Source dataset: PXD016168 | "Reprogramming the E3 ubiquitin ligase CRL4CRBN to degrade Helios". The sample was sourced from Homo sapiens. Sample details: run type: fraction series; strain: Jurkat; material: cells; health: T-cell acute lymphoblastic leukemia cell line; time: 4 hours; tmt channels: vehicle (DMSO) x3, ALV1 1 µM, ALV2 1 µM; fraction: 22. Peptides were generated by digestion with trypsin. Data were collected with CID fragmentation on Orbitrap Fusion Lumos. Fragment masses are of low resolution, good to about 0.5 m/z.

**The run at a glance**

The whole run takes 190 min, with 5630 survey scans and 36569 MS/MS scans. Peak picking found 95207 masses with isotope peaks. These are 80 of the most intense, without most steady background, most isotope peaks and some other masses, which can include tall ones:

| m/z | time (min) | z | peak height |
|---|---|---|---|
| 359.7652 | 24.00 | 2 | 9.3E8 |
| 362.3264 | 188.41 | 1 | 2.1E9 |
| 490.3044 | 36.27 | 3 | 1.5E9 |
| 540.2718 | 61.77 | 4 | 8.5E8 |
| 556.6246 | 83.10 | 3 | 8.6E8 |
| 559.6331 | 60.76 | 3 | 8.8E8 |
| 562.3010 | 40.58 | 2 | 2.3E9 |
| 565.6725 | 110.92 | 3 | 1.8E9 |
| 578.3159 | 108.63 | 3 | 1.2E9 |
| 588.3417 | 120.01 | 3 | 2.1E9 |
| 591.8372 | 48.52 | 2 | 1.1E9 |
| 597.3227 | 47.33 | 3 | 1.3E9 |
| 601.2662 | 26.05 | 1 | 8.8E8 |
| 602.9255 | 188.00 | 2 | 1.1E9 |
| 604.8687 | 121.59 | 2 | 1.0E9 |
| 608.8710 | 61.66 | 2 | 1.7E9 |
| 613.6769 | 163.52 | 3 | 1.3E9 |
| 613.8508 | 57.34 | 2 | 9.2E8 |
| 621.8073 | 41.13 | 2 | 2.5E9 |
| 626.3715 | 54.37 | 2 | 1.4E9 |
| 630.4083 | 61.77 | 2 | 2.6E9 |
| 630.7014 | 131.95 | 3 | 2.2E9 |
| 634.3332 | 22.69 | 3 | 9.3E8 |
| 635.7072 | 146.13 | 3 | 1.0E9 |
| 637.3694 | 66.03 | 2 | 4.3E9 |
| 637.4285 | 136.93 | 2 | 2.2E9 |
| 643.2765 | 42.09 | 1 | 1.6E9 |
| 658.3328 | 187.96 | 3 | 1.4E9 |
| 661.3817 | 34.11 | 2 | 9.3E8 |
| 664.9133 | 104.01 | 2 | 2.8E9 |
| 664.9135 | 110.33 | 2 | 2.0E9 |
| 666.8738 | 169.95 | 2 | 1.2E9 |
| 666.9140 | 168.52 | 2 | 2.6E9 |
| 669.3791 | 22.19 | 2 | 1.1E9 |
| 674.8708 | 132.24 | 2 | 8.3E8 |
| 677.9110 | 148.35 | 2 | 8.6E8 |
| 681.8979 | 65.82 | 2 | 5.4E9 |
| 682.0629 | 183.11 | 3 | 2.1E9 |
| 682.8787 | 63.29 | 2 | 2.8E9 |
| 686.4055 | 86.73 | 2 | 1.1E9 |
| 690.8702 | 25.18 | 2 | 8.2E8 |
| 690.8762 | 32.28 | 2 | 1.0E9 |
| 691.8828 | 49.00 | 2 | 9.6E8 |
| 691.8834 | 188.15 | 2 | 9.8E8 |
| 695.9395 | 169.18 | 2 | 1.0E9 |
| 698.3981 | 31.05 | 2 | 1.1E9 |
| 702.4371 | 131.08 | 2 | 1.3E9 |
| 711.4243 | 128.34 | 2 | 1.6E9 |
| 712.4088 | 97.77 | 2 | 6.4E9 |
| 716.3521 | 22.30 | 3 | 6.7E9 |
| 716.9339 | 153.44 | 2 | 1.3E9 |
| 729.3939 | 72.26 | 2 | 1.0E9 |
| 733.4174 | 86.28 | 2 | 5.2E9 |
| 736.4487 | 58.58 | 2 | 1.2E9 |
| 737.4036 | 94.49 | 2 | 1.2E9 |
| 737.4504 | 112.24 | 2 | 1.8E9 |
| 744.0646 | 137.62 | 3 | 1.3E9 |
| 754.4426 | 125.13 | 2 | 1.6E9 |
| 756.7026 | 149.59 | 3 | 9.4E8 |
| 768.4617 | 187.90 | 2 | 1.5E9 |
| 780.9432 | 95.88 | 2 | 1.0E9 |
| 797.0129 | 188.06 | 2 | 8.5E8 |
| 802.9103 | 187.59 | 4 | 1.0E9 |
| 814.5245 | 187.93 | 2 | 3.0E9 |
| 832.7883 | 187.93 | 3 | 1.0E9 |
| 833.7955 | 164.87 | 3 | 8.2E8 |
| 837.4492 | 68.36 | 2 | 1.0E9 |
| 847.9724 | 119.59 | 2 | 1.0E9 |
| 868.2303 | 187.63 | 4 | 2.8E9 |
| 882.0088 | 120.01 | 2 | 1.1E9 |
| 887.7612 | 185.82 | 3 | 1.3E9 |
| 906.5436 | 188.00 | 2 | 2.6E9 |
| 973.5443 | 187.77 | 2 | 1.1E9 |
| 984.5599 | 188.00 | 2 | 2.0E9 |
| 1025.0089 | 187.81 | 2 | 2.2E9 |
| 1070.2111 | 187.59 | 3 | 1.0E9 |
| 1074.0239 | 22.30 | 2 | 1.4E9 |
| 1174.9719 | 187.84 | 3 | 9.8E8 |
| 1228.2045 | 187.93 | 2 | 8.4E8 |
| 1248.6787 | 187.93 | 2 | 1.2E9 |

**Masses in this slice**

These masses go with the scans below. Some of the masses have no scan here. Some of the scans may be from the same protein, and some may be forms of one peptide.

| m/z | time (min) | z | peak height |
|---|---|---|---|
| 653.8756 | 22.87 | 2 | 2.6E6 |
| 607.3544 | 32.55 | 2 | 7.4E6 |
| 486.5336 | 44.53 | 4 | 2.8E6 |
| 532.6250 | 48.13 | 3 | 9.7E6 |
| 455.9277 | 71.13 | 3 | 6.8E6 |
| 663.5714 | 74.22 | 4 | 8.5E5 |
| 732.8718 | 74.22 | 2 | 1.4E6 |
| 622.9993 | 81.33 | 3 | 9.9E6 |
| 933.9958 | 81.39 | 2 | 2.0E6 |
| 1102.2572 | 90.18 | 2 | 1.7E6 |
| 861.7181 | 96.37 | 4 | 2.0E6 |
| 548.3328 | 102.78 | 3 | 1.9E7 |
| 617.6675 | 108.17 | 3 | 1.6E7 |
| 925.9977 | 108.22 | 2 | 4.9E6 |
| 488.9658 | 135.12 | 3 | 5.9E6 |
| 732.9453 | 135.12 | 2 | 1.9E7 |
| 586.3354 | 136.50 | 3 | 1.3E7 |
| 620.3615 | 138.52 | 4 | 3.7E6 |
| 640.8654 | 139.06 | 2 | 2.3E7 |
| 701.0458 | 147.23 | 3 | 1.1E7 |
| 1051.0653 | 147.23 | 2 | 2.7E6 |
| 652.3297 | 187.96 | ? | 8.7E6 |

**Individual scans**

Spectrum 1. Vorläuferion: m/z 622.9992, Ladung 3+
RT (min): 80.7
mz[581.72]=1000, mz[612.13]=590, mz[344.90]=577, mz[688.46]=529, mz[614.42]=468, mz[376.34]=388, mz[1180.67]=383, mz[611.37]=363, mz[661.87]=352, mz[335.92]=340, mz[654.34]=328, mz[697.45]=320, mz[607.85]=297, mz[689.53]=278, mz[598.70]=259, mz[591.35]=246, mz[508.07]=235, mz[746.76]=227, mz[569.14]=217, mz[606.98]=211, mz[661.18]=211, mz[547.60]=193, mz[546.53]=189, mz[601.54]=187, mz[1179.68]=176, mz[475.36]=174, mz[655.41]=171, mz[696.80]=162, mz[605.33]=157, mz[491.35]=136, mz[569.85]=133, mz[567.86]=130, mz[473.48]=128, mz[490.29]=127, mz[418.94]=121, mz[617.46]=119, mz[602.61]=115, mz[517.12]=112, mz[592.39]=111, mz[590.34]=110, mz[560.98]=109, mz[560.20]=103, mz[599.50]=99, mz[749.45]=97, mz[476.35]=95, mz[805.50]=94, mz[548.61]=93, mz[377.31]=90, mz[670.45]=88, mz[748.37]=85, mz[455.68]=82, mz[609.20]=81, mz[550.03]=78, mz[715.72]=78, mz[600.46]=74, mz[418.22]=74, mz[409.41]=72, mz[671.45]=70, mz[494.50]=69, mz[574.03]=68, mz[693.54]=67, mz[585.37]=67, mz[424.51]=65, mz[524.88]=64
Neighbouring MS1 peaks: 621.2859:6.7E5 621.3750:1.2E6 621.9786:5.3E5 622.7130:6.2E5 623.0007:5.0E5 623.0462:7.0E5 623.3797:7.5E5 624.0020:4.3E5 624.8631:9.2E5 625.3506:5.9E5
Top candidate: [TMT6plex]-NM[Oxidation]YPPPSFPTNK[TMT6plex] (confidence 0.99)
From: Pogo transposable element with ZNF domain (POGZ, Q7Z3K3)
Assignments:
344.90 y4++
376.34 y1+
377.31 y1+ M+1
418.22 y5++
473.48 b6++
490.29 y2+
491.35 b2+
517.12 b7++
550.03 y8-H2O++
590.34 b8++
591.35 y3+
592.39 y3+ M+1
654.34 b3+
655.41 b3+ M+1
670.45 y4-H2O+
688.46 y4+
1179.68 b8+

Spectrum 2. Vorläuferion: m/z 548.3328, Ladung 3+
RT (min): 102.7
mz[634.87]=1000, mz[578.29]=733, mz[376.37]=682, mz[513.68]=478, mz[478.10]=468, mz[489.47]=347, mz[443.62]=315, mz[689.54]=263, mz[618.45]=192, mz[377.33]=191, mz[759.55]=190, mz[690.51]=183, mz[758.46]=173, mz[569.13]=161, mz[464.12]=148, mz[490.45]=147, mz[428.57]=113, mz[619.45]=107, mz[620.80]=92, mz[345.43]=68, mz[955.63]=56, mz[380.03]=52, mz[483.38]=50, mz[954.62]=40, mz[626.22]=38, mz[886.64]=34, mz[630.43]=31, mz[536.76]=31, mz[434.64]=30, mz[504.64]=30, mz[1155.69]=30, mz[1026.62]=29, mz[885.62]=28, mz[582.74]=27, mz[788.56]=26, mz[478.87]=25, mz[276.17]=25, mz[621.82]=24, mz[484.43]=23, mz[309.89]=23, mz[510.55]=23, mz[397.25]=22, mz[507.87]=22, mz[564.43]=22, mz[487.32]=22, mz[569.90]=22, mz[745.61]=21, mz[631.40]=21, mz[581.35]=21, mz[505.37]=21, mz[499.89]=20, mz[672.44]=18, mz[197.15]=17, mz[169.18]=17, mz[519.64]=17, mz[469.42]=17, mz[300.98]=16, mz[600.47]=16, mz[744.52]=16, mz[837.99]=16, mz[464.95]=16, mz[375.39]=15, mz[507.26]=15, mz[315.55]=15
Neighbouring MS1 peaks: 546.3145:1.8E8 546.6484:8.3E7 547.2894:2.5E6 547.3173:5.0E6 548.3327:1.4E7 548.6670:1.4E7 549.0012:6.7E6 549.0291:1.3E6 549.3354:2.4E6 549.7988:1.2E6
Top candidate: RNVIFQPVAELK[TMT6plex] (confidence 0.99)
From: ATP-dependent 6-phosphofructokinase, platelet type (PFKP, Q01813)
Assignments:
309.89 y3++
345.43 y4++
376.37 y1+
377.33 y1+ M+1
380.03 b6++
428.57 b7++
443.62 y6++
478.10 b8++
483.38 b4+
489.47 y2+
490.45 y2+ M+1
513.68 b9++
569.13 b10-H2O++
578.29 b10++
618.45 y3+
630.43 b5+
689.54 y4+
758.46 b6+
788.56 y5+
885.62 y6+
954.62 b8+

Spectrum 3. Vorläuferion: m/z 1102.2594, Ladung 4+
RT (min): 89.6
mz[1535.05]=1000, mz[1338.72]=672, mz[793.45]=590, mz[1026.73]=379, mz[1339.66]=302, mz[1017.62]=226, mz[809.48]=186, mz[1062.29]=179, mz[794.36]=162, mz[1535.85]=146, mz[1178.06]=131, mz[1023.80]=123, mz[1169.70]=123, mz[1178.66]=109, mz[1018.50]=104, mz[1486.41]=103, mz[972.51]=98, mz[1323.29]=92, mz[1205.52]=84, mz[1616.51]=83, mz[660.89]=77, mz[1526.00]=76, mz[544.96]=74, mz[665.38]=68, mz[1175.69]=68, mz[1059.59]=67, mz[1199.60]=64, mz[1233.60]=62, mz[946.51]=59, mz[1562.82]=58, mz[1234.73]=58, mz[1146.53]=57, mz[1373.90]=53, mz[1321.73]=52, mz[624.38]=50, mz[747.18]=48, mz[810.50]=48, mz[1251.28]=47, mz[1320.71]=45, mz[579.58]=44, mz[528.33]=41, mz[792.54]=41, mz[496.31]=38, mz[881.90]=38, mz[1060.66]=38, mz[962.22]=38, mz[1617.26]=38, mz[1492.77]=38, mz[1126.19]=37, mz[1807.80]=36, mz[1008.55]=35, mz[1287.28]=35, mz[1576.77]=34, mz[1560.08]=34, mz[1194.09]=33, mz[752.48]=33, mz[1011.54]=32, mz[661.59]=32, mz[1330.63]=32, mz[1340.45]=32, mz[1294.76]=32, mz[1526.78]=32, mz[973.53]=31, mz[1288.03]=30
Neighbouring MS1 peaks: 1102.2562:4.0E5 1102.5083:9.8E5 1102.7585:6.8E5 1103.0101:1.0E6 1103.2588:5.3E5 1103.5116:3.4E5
Top candidate: no reliable match

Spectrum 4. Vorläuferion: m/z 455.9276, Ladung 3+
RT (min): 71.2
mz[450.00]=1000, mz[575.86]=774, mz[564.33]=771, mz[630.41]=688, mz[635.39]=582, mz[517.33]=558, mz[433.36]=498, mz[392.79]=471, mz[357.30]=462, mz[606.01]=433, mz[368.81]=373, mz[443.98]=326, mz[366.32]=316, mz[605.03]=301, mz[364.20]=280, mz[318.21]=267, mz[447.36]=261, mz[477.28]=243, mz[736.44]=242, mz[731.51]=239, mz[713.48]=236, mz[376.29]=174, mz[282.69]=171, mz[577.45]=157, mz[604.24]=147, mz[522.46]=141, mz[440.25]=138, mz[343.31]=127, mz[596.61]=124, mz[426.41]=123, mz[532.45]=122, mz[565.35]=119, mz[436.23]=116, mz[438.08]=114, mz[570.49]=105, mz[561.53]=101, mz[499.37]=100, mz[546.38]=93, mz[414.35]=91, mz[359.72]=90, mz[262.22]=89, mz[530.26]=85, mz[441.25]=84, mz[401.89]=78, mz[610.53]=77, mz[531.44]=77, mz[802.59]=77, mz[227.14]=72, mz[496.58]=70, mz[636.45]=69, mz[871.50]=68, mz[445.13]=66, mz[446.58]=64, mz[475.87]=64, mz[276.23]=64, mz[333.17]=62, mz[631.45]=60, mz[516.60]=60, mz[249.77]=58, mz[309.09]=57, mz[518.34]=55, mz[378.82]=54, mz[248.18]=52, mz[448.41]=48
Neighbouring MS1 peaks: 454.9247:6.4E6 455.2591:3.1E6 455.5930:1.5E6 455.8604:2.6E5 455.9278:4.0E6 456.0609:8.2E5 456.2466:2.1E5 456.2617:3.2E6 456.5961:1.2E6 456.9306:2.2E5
Top candidate: [TMT6plex]-ISSLTASLHAH (confidence 0.99)
From: Nucleolar protein 12 (NOL12, Q9UGY1)
Assignments:
227.14 y2+
282.69 y5++
318.21 y6++
343.31 b1+
357.30 b5-H2O++
359.72 y7-H2O++
364.20 y3+
366.32 b5++
368.81 y7++
392.79 b6-H2O++
401.89 b6++
450.00 prec-H2O+++
477.28 y4+
499.37 b3-H2O+
517.33 b3+
518.34 b3+ M+1
561.53 b9-H2O++
564.33 y5+
565.35 y5+ M+1
570.49 b9++
606.01 b10++
630.41 b4+
631.45 b4+ M+1
635.39 y6+
636.45 y6+ M+1
713.48 b5-H2O+
731.51 b5+
736.44 y7+
802.59 b6+
871.50 b7-H2O+

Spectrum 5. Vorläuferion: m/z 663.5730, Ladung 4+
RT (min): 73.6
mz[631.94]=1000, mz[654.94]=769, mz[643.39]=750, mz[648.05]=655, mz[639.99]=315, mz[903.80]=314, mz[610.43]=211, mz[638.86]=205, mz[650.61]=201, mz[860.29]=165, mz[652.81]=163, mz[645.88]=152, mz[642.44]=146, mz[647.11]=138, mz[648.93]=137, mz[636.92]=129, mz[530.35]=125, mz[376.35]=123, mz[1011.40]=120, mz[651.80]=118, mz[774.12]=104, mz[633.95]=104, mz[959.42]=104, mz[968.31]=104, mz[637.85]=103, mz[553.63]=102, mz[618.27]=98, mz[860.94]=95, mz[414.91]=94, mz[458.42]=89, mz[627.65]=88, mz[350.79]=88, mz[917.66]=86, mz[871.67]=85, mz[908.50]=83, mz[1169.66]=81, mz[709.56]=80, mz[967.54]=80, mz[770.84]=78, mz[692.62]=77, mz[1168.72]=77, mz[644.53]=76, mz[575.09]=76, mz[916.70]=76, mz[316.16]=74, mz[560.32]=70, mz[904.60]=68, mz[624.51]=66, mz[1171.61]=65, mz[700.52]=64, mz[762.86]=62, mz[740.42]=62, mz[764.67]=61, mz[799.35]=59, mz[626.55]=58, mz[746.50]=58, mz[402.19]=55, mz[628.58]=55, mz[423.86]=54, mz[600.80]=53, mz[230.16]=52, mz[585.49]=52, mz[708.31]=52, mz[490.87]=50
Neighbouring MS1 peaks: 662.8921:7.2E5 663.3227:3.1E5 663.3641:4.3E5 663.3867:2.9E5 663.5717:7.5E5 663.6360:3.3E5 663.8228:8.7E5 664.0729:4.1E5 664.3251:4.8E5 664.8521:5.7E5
Top candidate: none found

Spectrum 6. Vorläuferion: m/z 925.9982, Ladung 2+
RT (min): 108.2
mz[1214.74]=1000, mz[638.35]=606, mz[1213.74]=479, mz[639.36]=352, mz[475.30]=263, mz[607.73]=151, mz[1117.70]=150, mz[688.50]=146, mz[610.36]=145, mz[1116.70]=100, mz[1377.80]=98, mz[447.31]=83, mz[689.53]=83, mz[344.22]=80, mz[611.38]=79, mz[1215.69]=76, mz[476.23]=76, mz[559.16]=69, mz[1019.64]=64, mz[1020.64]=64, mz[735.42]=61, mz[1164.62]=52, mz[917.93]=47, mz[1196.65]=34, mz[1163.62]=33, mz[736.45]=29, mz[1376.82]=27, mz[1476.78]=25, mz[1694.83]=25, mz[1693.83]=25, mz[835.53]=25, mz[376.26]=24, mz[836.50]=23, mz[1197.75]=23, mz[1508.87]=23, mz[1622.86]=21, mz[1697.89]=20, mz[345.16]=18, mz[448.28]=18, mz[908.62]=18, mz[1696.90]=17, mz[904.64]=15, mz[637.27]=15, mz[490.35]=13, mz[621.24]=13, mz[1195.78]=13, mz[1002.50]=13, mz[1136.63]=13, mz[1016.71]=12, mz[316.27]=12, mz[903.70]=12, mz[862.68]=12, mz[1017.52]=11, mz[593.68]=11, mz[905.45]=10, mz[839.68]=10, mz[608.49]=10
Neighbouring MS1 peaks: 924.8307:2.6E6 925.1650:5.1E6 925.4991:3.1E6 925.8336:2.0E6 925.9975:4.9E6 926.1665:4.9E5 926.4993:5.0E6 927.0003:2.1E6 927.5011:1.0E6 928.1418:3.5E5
Against scan 1, the neutral mass is about 15.99 Da lighter. Recurring here: that scan's y1+, y2+ and y4+. Shifted by that mass: scan 1's b2+ to 475.30, b3+ to 638.35, b8+ to 1163.62.
Top candidate: [TMT6plex]-NMYPPPSFPTNK[TMT6plex] (confidence 0.99)
From: Pogo transposable element with ZNF domain (POGZ, Q7Z3K3)
Assignments:
316.27 a1+
344.22 b1+
376.26 y1+
447.31 a2+
475.30 b2+
476.23 b2+ M+1
490.35 y2+
559.16 y8++
607.73 y9++
610.36 a3+
638.35 b3+
688.50 y4+
689.53 y4+ M+1
735.42 b4+
736.45 b4+ M+1
835.53 y5+
1019.64 y7+
1116.70 y8+
1163.62 b8+
1196.65 y9-NH3+
1197.75 y9-NH3+ M+1
1213.74 y9+
1376.82 y10+

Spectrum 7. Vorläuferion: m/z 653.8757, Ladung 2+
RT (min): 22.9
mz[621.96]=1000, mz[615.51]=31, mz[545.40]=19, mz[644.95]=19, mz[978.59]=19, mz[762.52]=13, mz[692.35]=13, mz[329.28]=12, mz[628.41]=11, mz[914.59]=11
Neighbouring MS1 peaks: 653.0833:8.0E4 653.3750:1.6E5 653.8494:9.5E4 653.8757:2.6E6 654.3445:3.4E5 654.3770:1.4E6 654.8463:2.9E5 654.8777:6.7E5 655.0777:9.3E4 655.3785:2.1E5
Top candidate: [TMT6plex]-VSEM[Oxidation]PAAK[TMT6plex] (confidence 0.90)
From: General transcription factor IIF subunit 1 (GTF2F1, P35269)
Assignments:
329.28 b1+
545.40 b3+
615.51 y4+
692.35 b4+

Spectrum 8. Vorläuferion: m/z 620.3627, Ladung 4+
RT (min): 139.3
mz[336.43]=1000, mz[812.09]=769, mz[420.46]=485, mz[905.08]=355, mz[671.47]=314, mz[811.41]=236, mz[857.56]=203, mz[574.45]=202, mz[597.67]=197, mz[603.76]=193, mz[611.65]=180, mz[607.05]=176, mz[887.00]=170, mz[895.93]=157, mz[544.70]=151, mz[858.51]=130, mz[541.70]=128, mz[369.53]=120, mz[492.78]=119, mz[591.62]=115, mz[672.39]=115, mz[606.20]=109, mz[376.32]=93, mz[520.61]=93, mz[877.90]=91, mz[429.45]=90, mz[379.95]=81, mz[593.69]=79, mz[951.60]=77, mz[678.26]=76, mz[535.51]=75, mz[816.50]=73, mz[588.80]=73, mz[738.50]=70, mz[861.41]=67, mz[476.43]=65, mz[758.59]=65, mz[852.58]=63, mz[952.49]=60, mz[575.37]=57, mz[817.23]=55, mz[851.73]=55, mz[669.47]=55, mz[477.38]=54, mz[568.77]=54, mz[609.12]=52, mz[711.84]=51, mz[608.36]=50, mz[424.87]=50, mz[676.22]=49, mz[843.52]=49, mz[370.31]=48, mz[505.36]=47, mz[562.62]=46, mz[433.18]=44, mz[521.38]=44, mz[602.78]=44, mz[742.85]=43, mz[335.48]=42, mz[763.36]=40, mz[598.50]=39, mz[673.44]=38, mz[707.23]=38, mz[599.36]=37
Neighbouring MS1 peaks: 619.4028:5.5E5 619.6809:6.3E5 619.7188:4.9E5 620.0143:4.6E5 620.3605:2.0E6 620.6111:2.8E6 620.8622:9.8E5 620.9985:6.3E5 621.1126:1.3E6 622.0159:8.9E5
Top candidate: [TMT6plex]-TAPVASTPSSTPIPALSPPTK[TMT6plex] (confidence 0.99)
From: Pogo transposable element with ZNF domain (POGZ, Q7Z3K3)
Assignments:
336.43 y4++
376.32 y1+
379.95 y5++
429.45 b7++
520.61 y8++
574.45 y3+
575.37 y3+ M+1
669.47 b5+
671.47 y4+
672.39 y4+ M+1
738.50 b6-H2O+
758.59 y5+
811.41 y14++
857.56 b7+
858.51 b7+ M+1

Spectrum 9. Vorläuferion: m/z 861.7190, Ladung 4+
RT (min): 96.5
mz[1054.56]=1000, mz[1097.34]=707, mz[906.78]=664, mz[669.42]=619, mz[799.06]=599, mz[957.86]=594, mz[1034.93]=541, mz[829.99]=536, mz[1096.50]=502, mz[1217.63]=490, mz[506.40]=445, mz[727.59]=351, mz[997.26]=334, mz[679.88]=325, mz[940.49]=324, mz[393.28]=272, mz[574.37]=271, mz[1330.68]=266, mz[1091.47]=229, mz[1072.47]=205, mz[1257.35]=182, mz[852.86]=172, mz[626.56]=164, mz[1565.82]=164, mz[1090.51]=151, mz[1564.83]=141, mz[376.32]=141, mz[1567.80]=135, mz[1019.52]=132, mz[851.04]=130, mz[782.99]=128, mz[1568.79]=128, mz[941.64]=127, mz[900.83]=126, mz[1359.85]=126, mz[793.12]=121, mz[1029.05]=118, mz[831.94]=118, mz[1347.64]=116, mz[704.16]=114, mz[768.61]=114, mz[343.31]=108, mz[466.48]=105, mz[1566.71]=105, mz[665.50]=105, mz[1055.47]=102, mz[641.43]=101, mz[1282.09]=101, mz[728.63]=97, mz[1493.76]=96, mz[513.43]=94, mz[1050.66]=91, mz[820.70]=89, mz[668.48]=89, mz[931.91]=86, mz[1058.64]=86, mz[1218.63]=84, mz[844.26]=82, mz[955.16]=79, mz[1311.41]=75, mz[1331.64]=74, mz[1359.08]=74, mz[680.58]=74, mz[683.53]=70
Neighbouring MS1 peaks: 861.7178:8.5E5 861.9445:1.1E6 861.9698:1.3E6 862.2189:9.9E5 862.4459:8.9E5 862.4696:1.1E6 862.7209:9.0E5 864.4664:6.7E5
Top candidate: [TMT6plex]-LLGLTPPEGGAGDRSEEEASSTEK[TMT6plex]PTK[TMT6plex] (confidence 0.99)
From: Nucleolar protein 12 (NOL12, Q9UGY1)
Assignments:
343.31 b1+
376.32 y1+
466.48 y4++
513.43 b3+
574.37 y3+
626.56 b4+
668.48 y8++
679.88 y14+++
727.59 b5+
728.63 b5+ M+1
768.61 y10++
799.06 y19+++
906.78 y22+++
931.91 y4+
940.49 y23+++
955.16 b17++
957.86 b24+++
997.26 y25+++
1019.52 b18++ or y14++
1034.93 y26+++
1050.66 b8+
1257.35 b23++
1359.08 y22++

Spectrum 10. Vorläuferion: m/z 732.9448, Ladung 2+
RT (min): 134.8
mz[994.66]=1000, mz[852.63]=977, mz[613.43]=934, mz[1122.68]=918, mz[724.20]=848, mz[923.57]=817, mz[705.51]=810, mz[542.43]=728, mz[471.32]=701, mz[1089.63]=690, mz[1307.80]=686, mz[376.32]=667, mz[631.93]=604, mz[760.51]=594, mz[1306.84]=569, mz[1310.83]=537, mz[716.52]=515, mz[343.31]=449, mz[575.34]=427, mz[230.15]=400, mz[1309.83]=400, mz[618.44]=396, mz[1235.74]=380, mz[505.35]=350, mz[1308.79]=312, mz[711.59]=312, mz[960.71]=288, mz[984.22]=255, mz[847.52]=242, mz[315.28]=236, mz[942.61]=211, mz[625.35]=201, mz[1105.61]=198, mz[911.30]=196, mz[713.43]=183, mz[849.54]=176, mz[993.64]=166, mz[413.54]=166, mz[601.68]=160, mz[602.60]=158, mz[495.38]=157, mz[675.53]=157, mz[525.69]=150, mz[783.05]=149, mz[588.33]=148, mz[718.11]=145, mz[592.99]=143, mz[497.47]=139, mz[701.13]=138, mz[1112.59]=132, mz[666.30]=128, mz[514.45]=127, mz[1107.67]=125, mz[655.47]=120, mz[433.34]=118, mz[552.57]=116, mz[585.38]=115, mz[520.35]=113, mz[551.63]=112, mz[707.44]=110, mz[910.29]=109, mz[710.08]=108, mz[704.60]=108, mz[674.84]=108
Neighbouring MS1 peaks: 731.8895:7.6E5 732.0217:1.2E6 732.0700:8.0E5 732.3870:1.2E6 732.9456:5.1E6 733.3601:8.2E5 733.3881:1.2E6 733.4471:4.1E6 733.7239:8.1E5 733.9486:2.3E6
Top candidate: [TMT6plex]-LQAAFSLEK[TMT6plex] (confidence 0.99)
From: COMM domain-containing protein 10 (COMMD10, Q9Y6G5)
Assignments:
315.28 a1+
343.31 b1+
376.32 y1+
471.32 b2+
505.35 y2+
514.45 a3+
542.43 b3+
613.43 b4+
618.44 y3+
705.51 y4+
724.20 prec-H2O++
760.51 b5+
847.52 b6+
852.63 y5+
923.57 y6+
942.61 b7-H2O+
960.71 b7+
994.66 y7+
1089.63 b8+
1105.61 y8-NH3+
1122.68 y8+

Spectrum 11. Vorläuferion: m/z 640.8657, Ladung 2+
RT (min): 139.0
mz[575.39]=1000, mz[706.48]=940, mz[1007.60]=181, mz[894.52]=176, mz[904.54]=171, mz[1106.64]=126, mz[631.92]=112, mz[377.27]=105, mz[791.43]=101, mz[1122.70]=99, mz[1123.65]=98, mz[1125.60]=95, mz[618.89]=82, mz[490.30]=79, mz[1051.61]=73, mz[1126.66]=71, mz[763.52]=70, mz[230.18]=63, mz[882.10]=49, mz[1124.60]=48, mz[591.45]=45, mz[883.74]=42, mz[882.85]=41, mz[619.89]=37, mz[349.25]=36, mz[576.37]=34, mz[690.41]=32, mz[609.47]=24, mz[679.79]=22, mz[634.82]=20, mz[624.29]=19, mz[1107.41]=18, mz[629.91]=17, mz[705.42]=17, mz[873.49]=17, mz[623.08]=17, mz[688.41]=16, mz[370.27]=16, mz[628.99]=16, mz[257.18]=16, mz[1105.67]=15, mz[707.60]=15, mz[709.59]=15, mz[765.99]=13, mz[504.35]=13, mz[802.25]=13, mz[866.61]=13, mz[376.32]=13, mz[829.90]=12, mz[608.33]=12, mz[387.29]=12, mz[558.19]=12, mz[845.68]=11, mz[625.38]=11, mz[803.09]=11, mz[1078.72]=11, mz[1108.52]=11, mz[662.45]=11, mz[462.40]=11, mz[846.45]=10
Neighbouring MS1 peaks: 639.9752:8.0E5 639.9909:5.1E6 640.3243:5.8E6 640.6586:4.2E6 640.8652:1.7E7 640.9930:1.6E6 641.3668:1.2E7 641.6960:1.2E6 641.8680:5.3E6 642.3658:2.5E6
Top candidate: [TMT6plex]-FLTDGMLVR (confidence 0.99)
From: Probable ATP-dependent RNA helicase DHX35 (DHX35, Q9H5Z1)
Assignments:
349.25 a1+
377.27 b1+
490.30 b2+
575.39 y5+
576.37 y5+ M+1
591.45 b3+
631.92 prec-H2O++
690.41 y6+
706.48 b4+
707.60 b4+ M+1
763.52 b5+
791.43 y7+
894.52 b6+
904.54 y8+
1007.60 b7+
1106.64 b8+

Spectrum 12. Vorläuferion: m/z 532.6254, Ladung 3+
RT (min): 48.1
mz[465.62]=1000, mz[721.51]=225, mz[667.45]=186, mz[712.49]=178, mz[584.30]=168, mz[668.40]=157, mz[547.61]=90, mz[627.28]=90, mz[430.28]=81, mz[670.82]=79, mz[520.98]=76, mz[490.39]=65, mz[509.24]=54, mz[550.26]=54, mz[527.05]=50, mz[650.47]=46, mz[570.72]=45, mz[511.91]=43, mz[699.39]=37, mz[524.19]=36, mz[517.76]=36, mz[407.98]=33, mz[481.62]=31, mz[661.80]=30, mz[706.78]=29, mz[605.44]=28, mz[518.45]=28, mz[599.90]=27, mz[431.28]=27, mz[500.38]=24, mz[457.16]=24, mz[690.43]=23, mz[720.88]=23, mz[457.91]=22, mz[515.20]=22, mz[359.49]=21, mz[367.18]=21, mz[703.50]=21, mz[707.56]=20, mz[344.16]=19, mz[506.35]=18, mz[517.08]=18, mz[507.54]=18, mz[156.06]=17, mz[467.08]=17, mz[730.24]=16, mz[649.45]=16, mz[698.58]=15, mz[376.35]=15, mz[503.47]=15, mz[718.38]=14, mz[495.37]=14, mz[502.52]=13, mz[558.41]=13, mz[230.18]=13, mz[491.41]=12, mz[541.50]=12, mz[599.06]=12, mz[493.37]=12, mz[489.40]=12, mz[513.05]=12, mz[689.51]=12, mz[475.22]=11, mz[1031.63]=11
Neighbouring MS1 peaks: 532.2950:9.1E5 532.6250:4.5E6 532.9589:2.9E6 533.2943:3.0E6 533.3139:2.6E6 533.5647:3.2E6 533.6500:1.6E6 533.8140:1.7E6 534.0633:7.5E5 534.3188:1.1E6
Top candidate: [TMT6plex]-AELRDDPIISTH (confidence 0.99)
From: 26S proteasome non-ATPase regulatory subunit 11 (PSMD11, O00231)
Assignments:
407.98 b5++
430.28 b2+
431.28 b2+ M+1
457.16 y4+
465.62 b6++
584.30 y10++
627.28 b9++
667.45 y6+
699.39 b4+
720.88 b11++

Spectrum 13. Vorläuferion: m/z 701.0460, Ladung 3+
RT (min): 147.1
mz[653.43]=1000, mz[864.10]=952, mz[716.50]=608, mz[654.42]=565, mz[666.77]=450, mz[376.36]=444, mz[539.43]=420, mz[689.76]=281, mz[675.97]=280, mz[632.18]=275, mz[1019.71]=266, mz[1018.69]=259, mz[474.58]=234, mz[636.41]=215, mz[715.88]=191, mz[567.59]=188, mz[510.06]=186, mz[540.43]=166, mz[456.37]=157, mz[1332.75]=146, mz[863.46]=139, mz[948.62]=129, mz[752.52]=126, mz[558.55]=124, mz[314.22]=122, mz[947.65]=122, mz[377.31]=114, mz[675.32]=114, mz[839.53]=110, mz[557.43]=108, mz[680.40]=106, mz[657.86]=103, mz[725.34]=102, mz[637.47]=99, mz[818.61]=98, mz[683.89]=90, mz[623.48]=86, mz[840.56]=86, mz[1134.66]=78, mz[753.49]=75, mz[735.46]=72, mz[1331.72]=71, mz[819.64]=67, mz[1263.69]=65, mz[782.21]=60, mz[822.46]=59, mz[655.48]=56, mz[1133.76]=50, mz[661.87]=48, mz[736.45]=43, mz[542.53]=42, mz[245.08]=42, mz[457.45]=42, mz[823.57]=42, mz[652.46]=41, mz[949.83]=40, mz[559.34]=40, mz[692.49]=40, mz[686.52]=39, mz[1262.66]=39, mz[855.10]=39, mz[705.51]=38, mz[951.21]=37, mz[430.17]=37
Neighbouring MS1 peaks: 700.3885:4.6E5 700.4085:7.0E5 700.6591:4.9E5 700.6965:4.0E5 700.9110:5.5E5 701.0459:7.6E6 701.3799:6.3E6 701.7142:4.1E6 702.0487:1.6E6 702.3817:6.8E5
Top candidate: [TMT6plex]-LITFNEADESVNYK[TMT6plex] (confidence 0.99)
From: BTB/POZ domain-containing protein KCTD18 (KCTD18, Q6PI47)
Assignments:
376.36 y1+
377.31 y1+ M+1
456.37 b2+
457.45 b2+ M+1
474.58 b6++
510.06 b7++
539.43 y2+
540.43 y2+ M+1
542.53 y7++
557.43 b3+
558.55 b8-H2O++
567.59 b8++
632.18 b9++
636.41 y3-NH3+
637.47 y3-NH3+ M+1
653.43 y3+
654.42 y3+ M+1
666.77 b10-H2O++
675.32 b10++
686.52 b4-H2O+
715.88 b11-H2O++
725.34 b11++
735.46 y4-NH3+
736.45 y4-NH3+ M+1
752.52 y4+
753.49 y4+ M+1
782.21 b12++
818.61 b5+
822.46 y5-NH3+
839.53 y5+
863.46 b13++
947.65 b6+
1018.69 b7+
1133.76 b8+
1262.66 b9+
1331.72 b10-H2O+
1332.75 b10-NH3+

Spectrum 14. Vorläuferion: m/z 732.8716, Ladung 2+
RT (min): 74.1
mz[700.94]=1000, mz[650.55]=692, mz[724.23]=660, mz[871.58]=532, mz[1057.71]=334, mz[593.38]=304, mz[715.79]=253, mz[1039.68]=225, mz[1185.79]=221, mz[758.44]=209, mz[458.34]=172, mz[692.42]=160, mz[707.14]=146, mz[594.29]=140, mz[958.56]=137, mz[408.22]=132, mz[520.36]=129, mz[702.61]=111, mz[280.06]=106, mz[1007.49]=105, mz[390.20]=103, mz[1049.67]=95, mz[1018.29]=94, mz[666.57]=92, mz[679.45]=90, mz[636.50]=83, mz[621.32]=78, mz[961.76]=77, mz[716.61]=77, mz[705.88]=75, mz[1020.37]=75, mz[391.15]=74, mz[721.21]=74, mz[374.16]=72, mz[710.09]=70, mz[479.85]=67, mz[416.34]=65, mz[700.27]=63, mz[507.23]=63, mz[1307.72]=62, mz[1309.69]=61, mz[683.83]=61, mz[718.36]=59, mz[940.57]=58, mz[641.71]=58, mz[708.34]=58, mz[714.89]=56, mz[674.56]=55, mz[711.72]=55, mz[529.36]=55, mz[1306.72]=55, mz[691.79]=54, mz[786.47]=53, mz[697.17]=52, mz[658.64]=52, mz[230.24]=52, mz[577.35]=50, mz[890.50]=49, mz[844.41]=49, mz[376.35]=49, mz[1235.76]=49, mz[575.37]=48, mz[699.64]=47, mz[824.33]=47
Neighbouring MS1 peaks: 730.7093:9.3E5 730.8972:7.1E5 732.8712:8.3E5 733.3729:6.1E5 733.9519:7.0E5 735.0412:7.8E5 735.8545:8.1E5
Top candidate: [TMT6plex]-LDYHISVQNM[Oxidation] (confidence 0.99)
From: ATP synthase peripheral stalk subunit b, mitochondrial (ATP5PB, P24539)
Assignments:
280.06 y2+
390.20 y3-H2O+
408.22 y3+
458.34 b2+
507.23 y4+
520.36 b7-H2O++
577.35 y5-NH3+
593.38 a3+
594.29 y5+
621.32 b3+
650.55 b9++
724.23 prec-H2O++
758.44 b4+
844.41 y7+
871.58 b5+
940.57 b6-H2O+
958.56 b6+
1007.49 y8+
1039.68 b7-H2O+
1057.71 b7+
1185.79 b8+

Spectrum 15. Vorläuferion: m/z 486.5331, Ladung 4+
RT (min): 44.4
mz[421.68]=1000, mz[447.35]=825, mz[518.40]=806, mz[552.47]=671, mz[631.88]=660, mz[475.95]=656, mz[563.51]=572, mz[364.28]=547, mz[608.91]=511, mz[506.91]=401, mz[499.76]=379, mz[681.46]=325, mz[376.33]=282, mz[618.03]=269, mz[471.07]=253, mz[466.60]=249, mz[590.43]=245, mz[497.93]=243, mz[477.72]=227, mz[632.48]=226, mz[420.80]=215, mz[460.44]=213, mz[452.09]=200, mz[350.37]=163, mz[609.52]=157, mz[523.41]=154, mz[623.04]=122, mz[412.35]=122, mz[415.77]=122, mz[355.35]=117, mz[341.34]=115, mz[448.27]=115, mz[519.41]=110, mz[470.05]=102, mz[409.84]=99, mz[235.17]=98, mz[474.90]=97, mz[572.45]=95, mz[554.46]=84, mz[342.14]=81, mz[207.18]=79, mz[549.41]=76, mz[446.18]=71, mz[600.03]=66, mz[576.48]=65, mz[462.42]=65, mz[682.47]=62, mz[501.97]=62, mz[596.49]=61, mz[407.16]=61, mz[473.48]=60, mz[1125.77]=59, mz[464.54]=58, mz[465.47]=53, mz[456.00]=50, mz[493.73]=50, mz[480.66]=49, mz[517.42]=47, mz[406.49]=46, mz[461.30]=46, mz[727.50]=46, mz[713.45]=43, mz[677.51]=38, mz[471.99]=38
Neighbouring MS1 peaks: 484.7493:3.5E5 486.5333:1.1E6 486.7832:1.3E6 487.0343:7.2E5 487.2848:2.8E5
Top candidate: [TMT6plex]-ATSTHLTALHYAAK[TMT6plex] (confidence 0.99)
From: Ankyrin repeat domain-containing protein 16 (ANKRD16, Q6P6B7)
Assignments:
341.34 y4++
364.28 b5++
376.33 y1+
409.84 y5++
420.80 b6++
421.68 b10+++
447.35 y2+
448.27 y2+ M+1
452.09 y10+++
462.42 b7-H2O++
466.60 y6++
475.95 b11+++
497.93 b8-H2O++
499.76 b12+++
501.97 y7++
506.91 b8++
518.40 y3+
519.41 y3+ M+1
523.41 b13+++
552.47 y8++
554.46 b9-H2O++
563.51 b9++
572.45 b4-H2O+
590.43 b4+
600.03 y9-H2O++
608.91 y9++
623.04 b10-H2O++
631.88 b10++
677.51 y10++
681.46 y4+
682.47 y4+ M+1
713.45 b11++
727.50 b5+
1125.77 b9+

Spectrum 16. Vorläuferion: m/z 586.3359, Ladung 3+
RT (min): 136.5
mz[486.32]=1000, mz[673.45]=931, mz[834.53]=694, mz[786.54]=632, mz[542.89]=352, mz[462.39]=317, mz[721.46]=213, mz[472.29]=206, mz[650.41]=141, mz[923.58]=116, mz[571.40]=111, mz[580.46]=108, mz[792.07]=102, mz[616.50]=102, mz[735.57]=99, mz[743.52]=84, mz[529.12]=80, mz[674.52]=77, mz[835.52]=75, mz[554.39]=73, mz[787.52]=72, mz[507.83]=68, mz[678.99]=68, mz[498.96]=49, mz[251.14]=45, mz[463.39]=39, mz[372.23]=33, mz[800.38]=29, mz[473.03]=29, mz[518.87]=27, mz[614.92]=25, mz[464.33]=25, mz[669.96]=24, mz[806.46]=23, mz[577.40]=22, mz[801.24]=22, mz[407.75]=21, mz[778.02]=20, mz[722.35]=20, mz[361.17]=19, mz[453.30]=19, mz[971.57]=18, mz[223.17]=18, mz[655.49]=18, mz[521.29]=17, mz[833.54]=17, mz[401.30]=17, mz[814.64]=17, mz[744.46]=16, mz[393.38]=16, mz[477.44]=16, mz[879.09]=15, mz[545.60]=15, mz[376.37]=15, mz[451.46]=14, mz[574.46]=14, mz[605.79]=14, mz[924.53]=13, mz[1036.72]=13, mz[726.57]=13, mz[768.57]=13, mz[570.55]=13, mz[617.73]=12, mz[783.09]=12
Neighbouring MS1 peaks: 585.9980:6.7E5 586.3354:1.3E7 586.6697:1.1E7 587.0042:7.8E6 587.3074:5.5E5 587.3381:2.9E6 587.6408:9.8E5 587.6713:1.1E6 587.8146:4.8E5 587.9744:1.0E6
Top candidate: [TMT6plex]-YQEALHLGSQLLR (confidence 0.99)
From: 26S proteasome non-ATPase regulatory subunit 11 (PSMD11, O00231)
Assignments:
462.39 y8++
486.32 b6++
518.87 y9++
542.89 b7++
554.39 y10++
571.40 b8++
580.46 prec-H2O+++
614.92 b9++
616.50 y5+
650.41 b3+
669.96 b10-H2O++
673.45 y6+
674.52 y6+ M+1
678.99 b10++
721.46 b4+
722.35 b4+ M+1
735.57 b11++
786.54 y7+
787.52 y7+ M+1
792.07 b12++
834.53 b5+
835.52 b5+ M+1
923.58 y8+
924.53 y8+ M+1
971.57 b6+
1036.72 y9+

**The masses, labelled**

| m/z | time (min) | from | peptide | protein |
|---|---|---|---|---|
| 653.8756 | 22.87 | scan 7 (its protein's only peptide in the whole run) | [TMT6plex]-VSEM[Oxidation]PAAK[TMT6plex] | GTF2F1 (rests on one peptide) |
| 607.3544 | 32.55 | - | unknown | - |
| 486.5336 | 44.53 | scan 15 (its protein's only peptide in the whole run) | [TMT6plex]-ATSTHLTALHYAAK[TMT6plex] | ANKRD16 (rests on one peptide) |
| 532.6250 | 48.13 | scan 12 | [TMT6plex]-AELRDDPIISTH | PSMD11 |
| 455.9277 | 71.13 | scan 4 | [TMT6plex]-ISSLTASLHAH | NOL12 |
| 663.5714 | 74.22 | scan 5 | unknown | - |
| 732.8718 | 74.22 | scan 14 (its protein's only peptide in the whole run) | [TMT6plex]-LDYHISVQNM[Oxidation] | ATP5PB (rests on one peptide) |
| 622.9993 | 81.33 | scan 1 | [TMT6plex]-NM[Oxidation]YPPPSFPTNK[TMT6plex] | POGZ |
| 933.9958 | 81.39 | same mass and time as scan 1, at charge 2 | [TMT6plex]-NM[Oxidation]YPPPSFPTNK[TMT6plex] | POGZ |
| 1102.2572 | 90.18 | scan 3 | unknown | - |
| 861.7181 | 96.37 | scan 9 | [TMT6plex]-LLGLTPPEGGAGDRSEEEASSTEK[TMT6plex]PTK[TMT6plex] | NOL12 |
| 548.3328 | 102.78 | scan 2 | RNVIFQPVAELK[TMT6plex] | PFKP |
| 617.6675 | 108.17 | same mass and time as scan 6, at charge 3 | [TMT6plex]-NMYPPPSFPTNK[TMT6plex] | POGZ |
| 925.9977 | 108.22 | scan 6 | [TMT6plex]-NMYPPPSFPTNK[TMT6plex] | POGZ |
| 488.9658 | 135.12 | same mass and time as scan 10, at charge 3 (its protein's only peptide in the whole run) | [TMT6plex]-LQAAFSLEK[TMT6plex] | COMMD10 (rests on one peptide) |
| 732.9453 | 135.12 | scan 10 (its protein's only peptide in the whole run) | [TMT6plex]-LQAAFSLEK[TMT6plex] | COMMD10 (rests on one peptide) |
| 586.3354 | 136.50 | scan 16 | [TMT6plex]-YQEALHLGSQLLR | PSMD11 |
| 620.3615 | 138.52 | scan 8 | [TMT6plex]-TAPVASTPSSTPIPALSPPTK[TMT6plex] | POGZ |
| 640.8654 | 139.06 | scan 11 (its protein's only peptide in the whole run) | [TMT6plex]-FLTDGMLVR | DHX35 (rests on one peptide) |
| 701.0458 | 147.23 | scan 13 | [TMT6plex]-LITFNEADESVNYK[TMT6plex] | KCTD18 |
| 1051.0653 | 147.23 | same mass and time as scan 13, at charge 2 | [TMT6plex]-LITFNEADESVNYK[TMT6plex] | KCTD18 |
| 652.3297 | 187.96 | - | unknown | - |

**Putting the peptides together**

- Scans 1, 6 and 8: 2 peptides of Pogo transposable element with ZNF domain (POGZ, Q7Z3K3). These scans cover residues 429-449 and 872-883 of its 1410 residues.
- Scans 4 and 9: 2 peptides of Nucleolar protein 12 (NOL12, Q9UGY1). These scans cover residues 120-146 and 161-171 of its 213 residues.
- Scans 12 and 16: 2 peptides of 26S proteasome non-ATPase regulatory subunit 11 (PSMD11, O00231). These scans cover residues 143-155 and 311-322 of its 422 residues.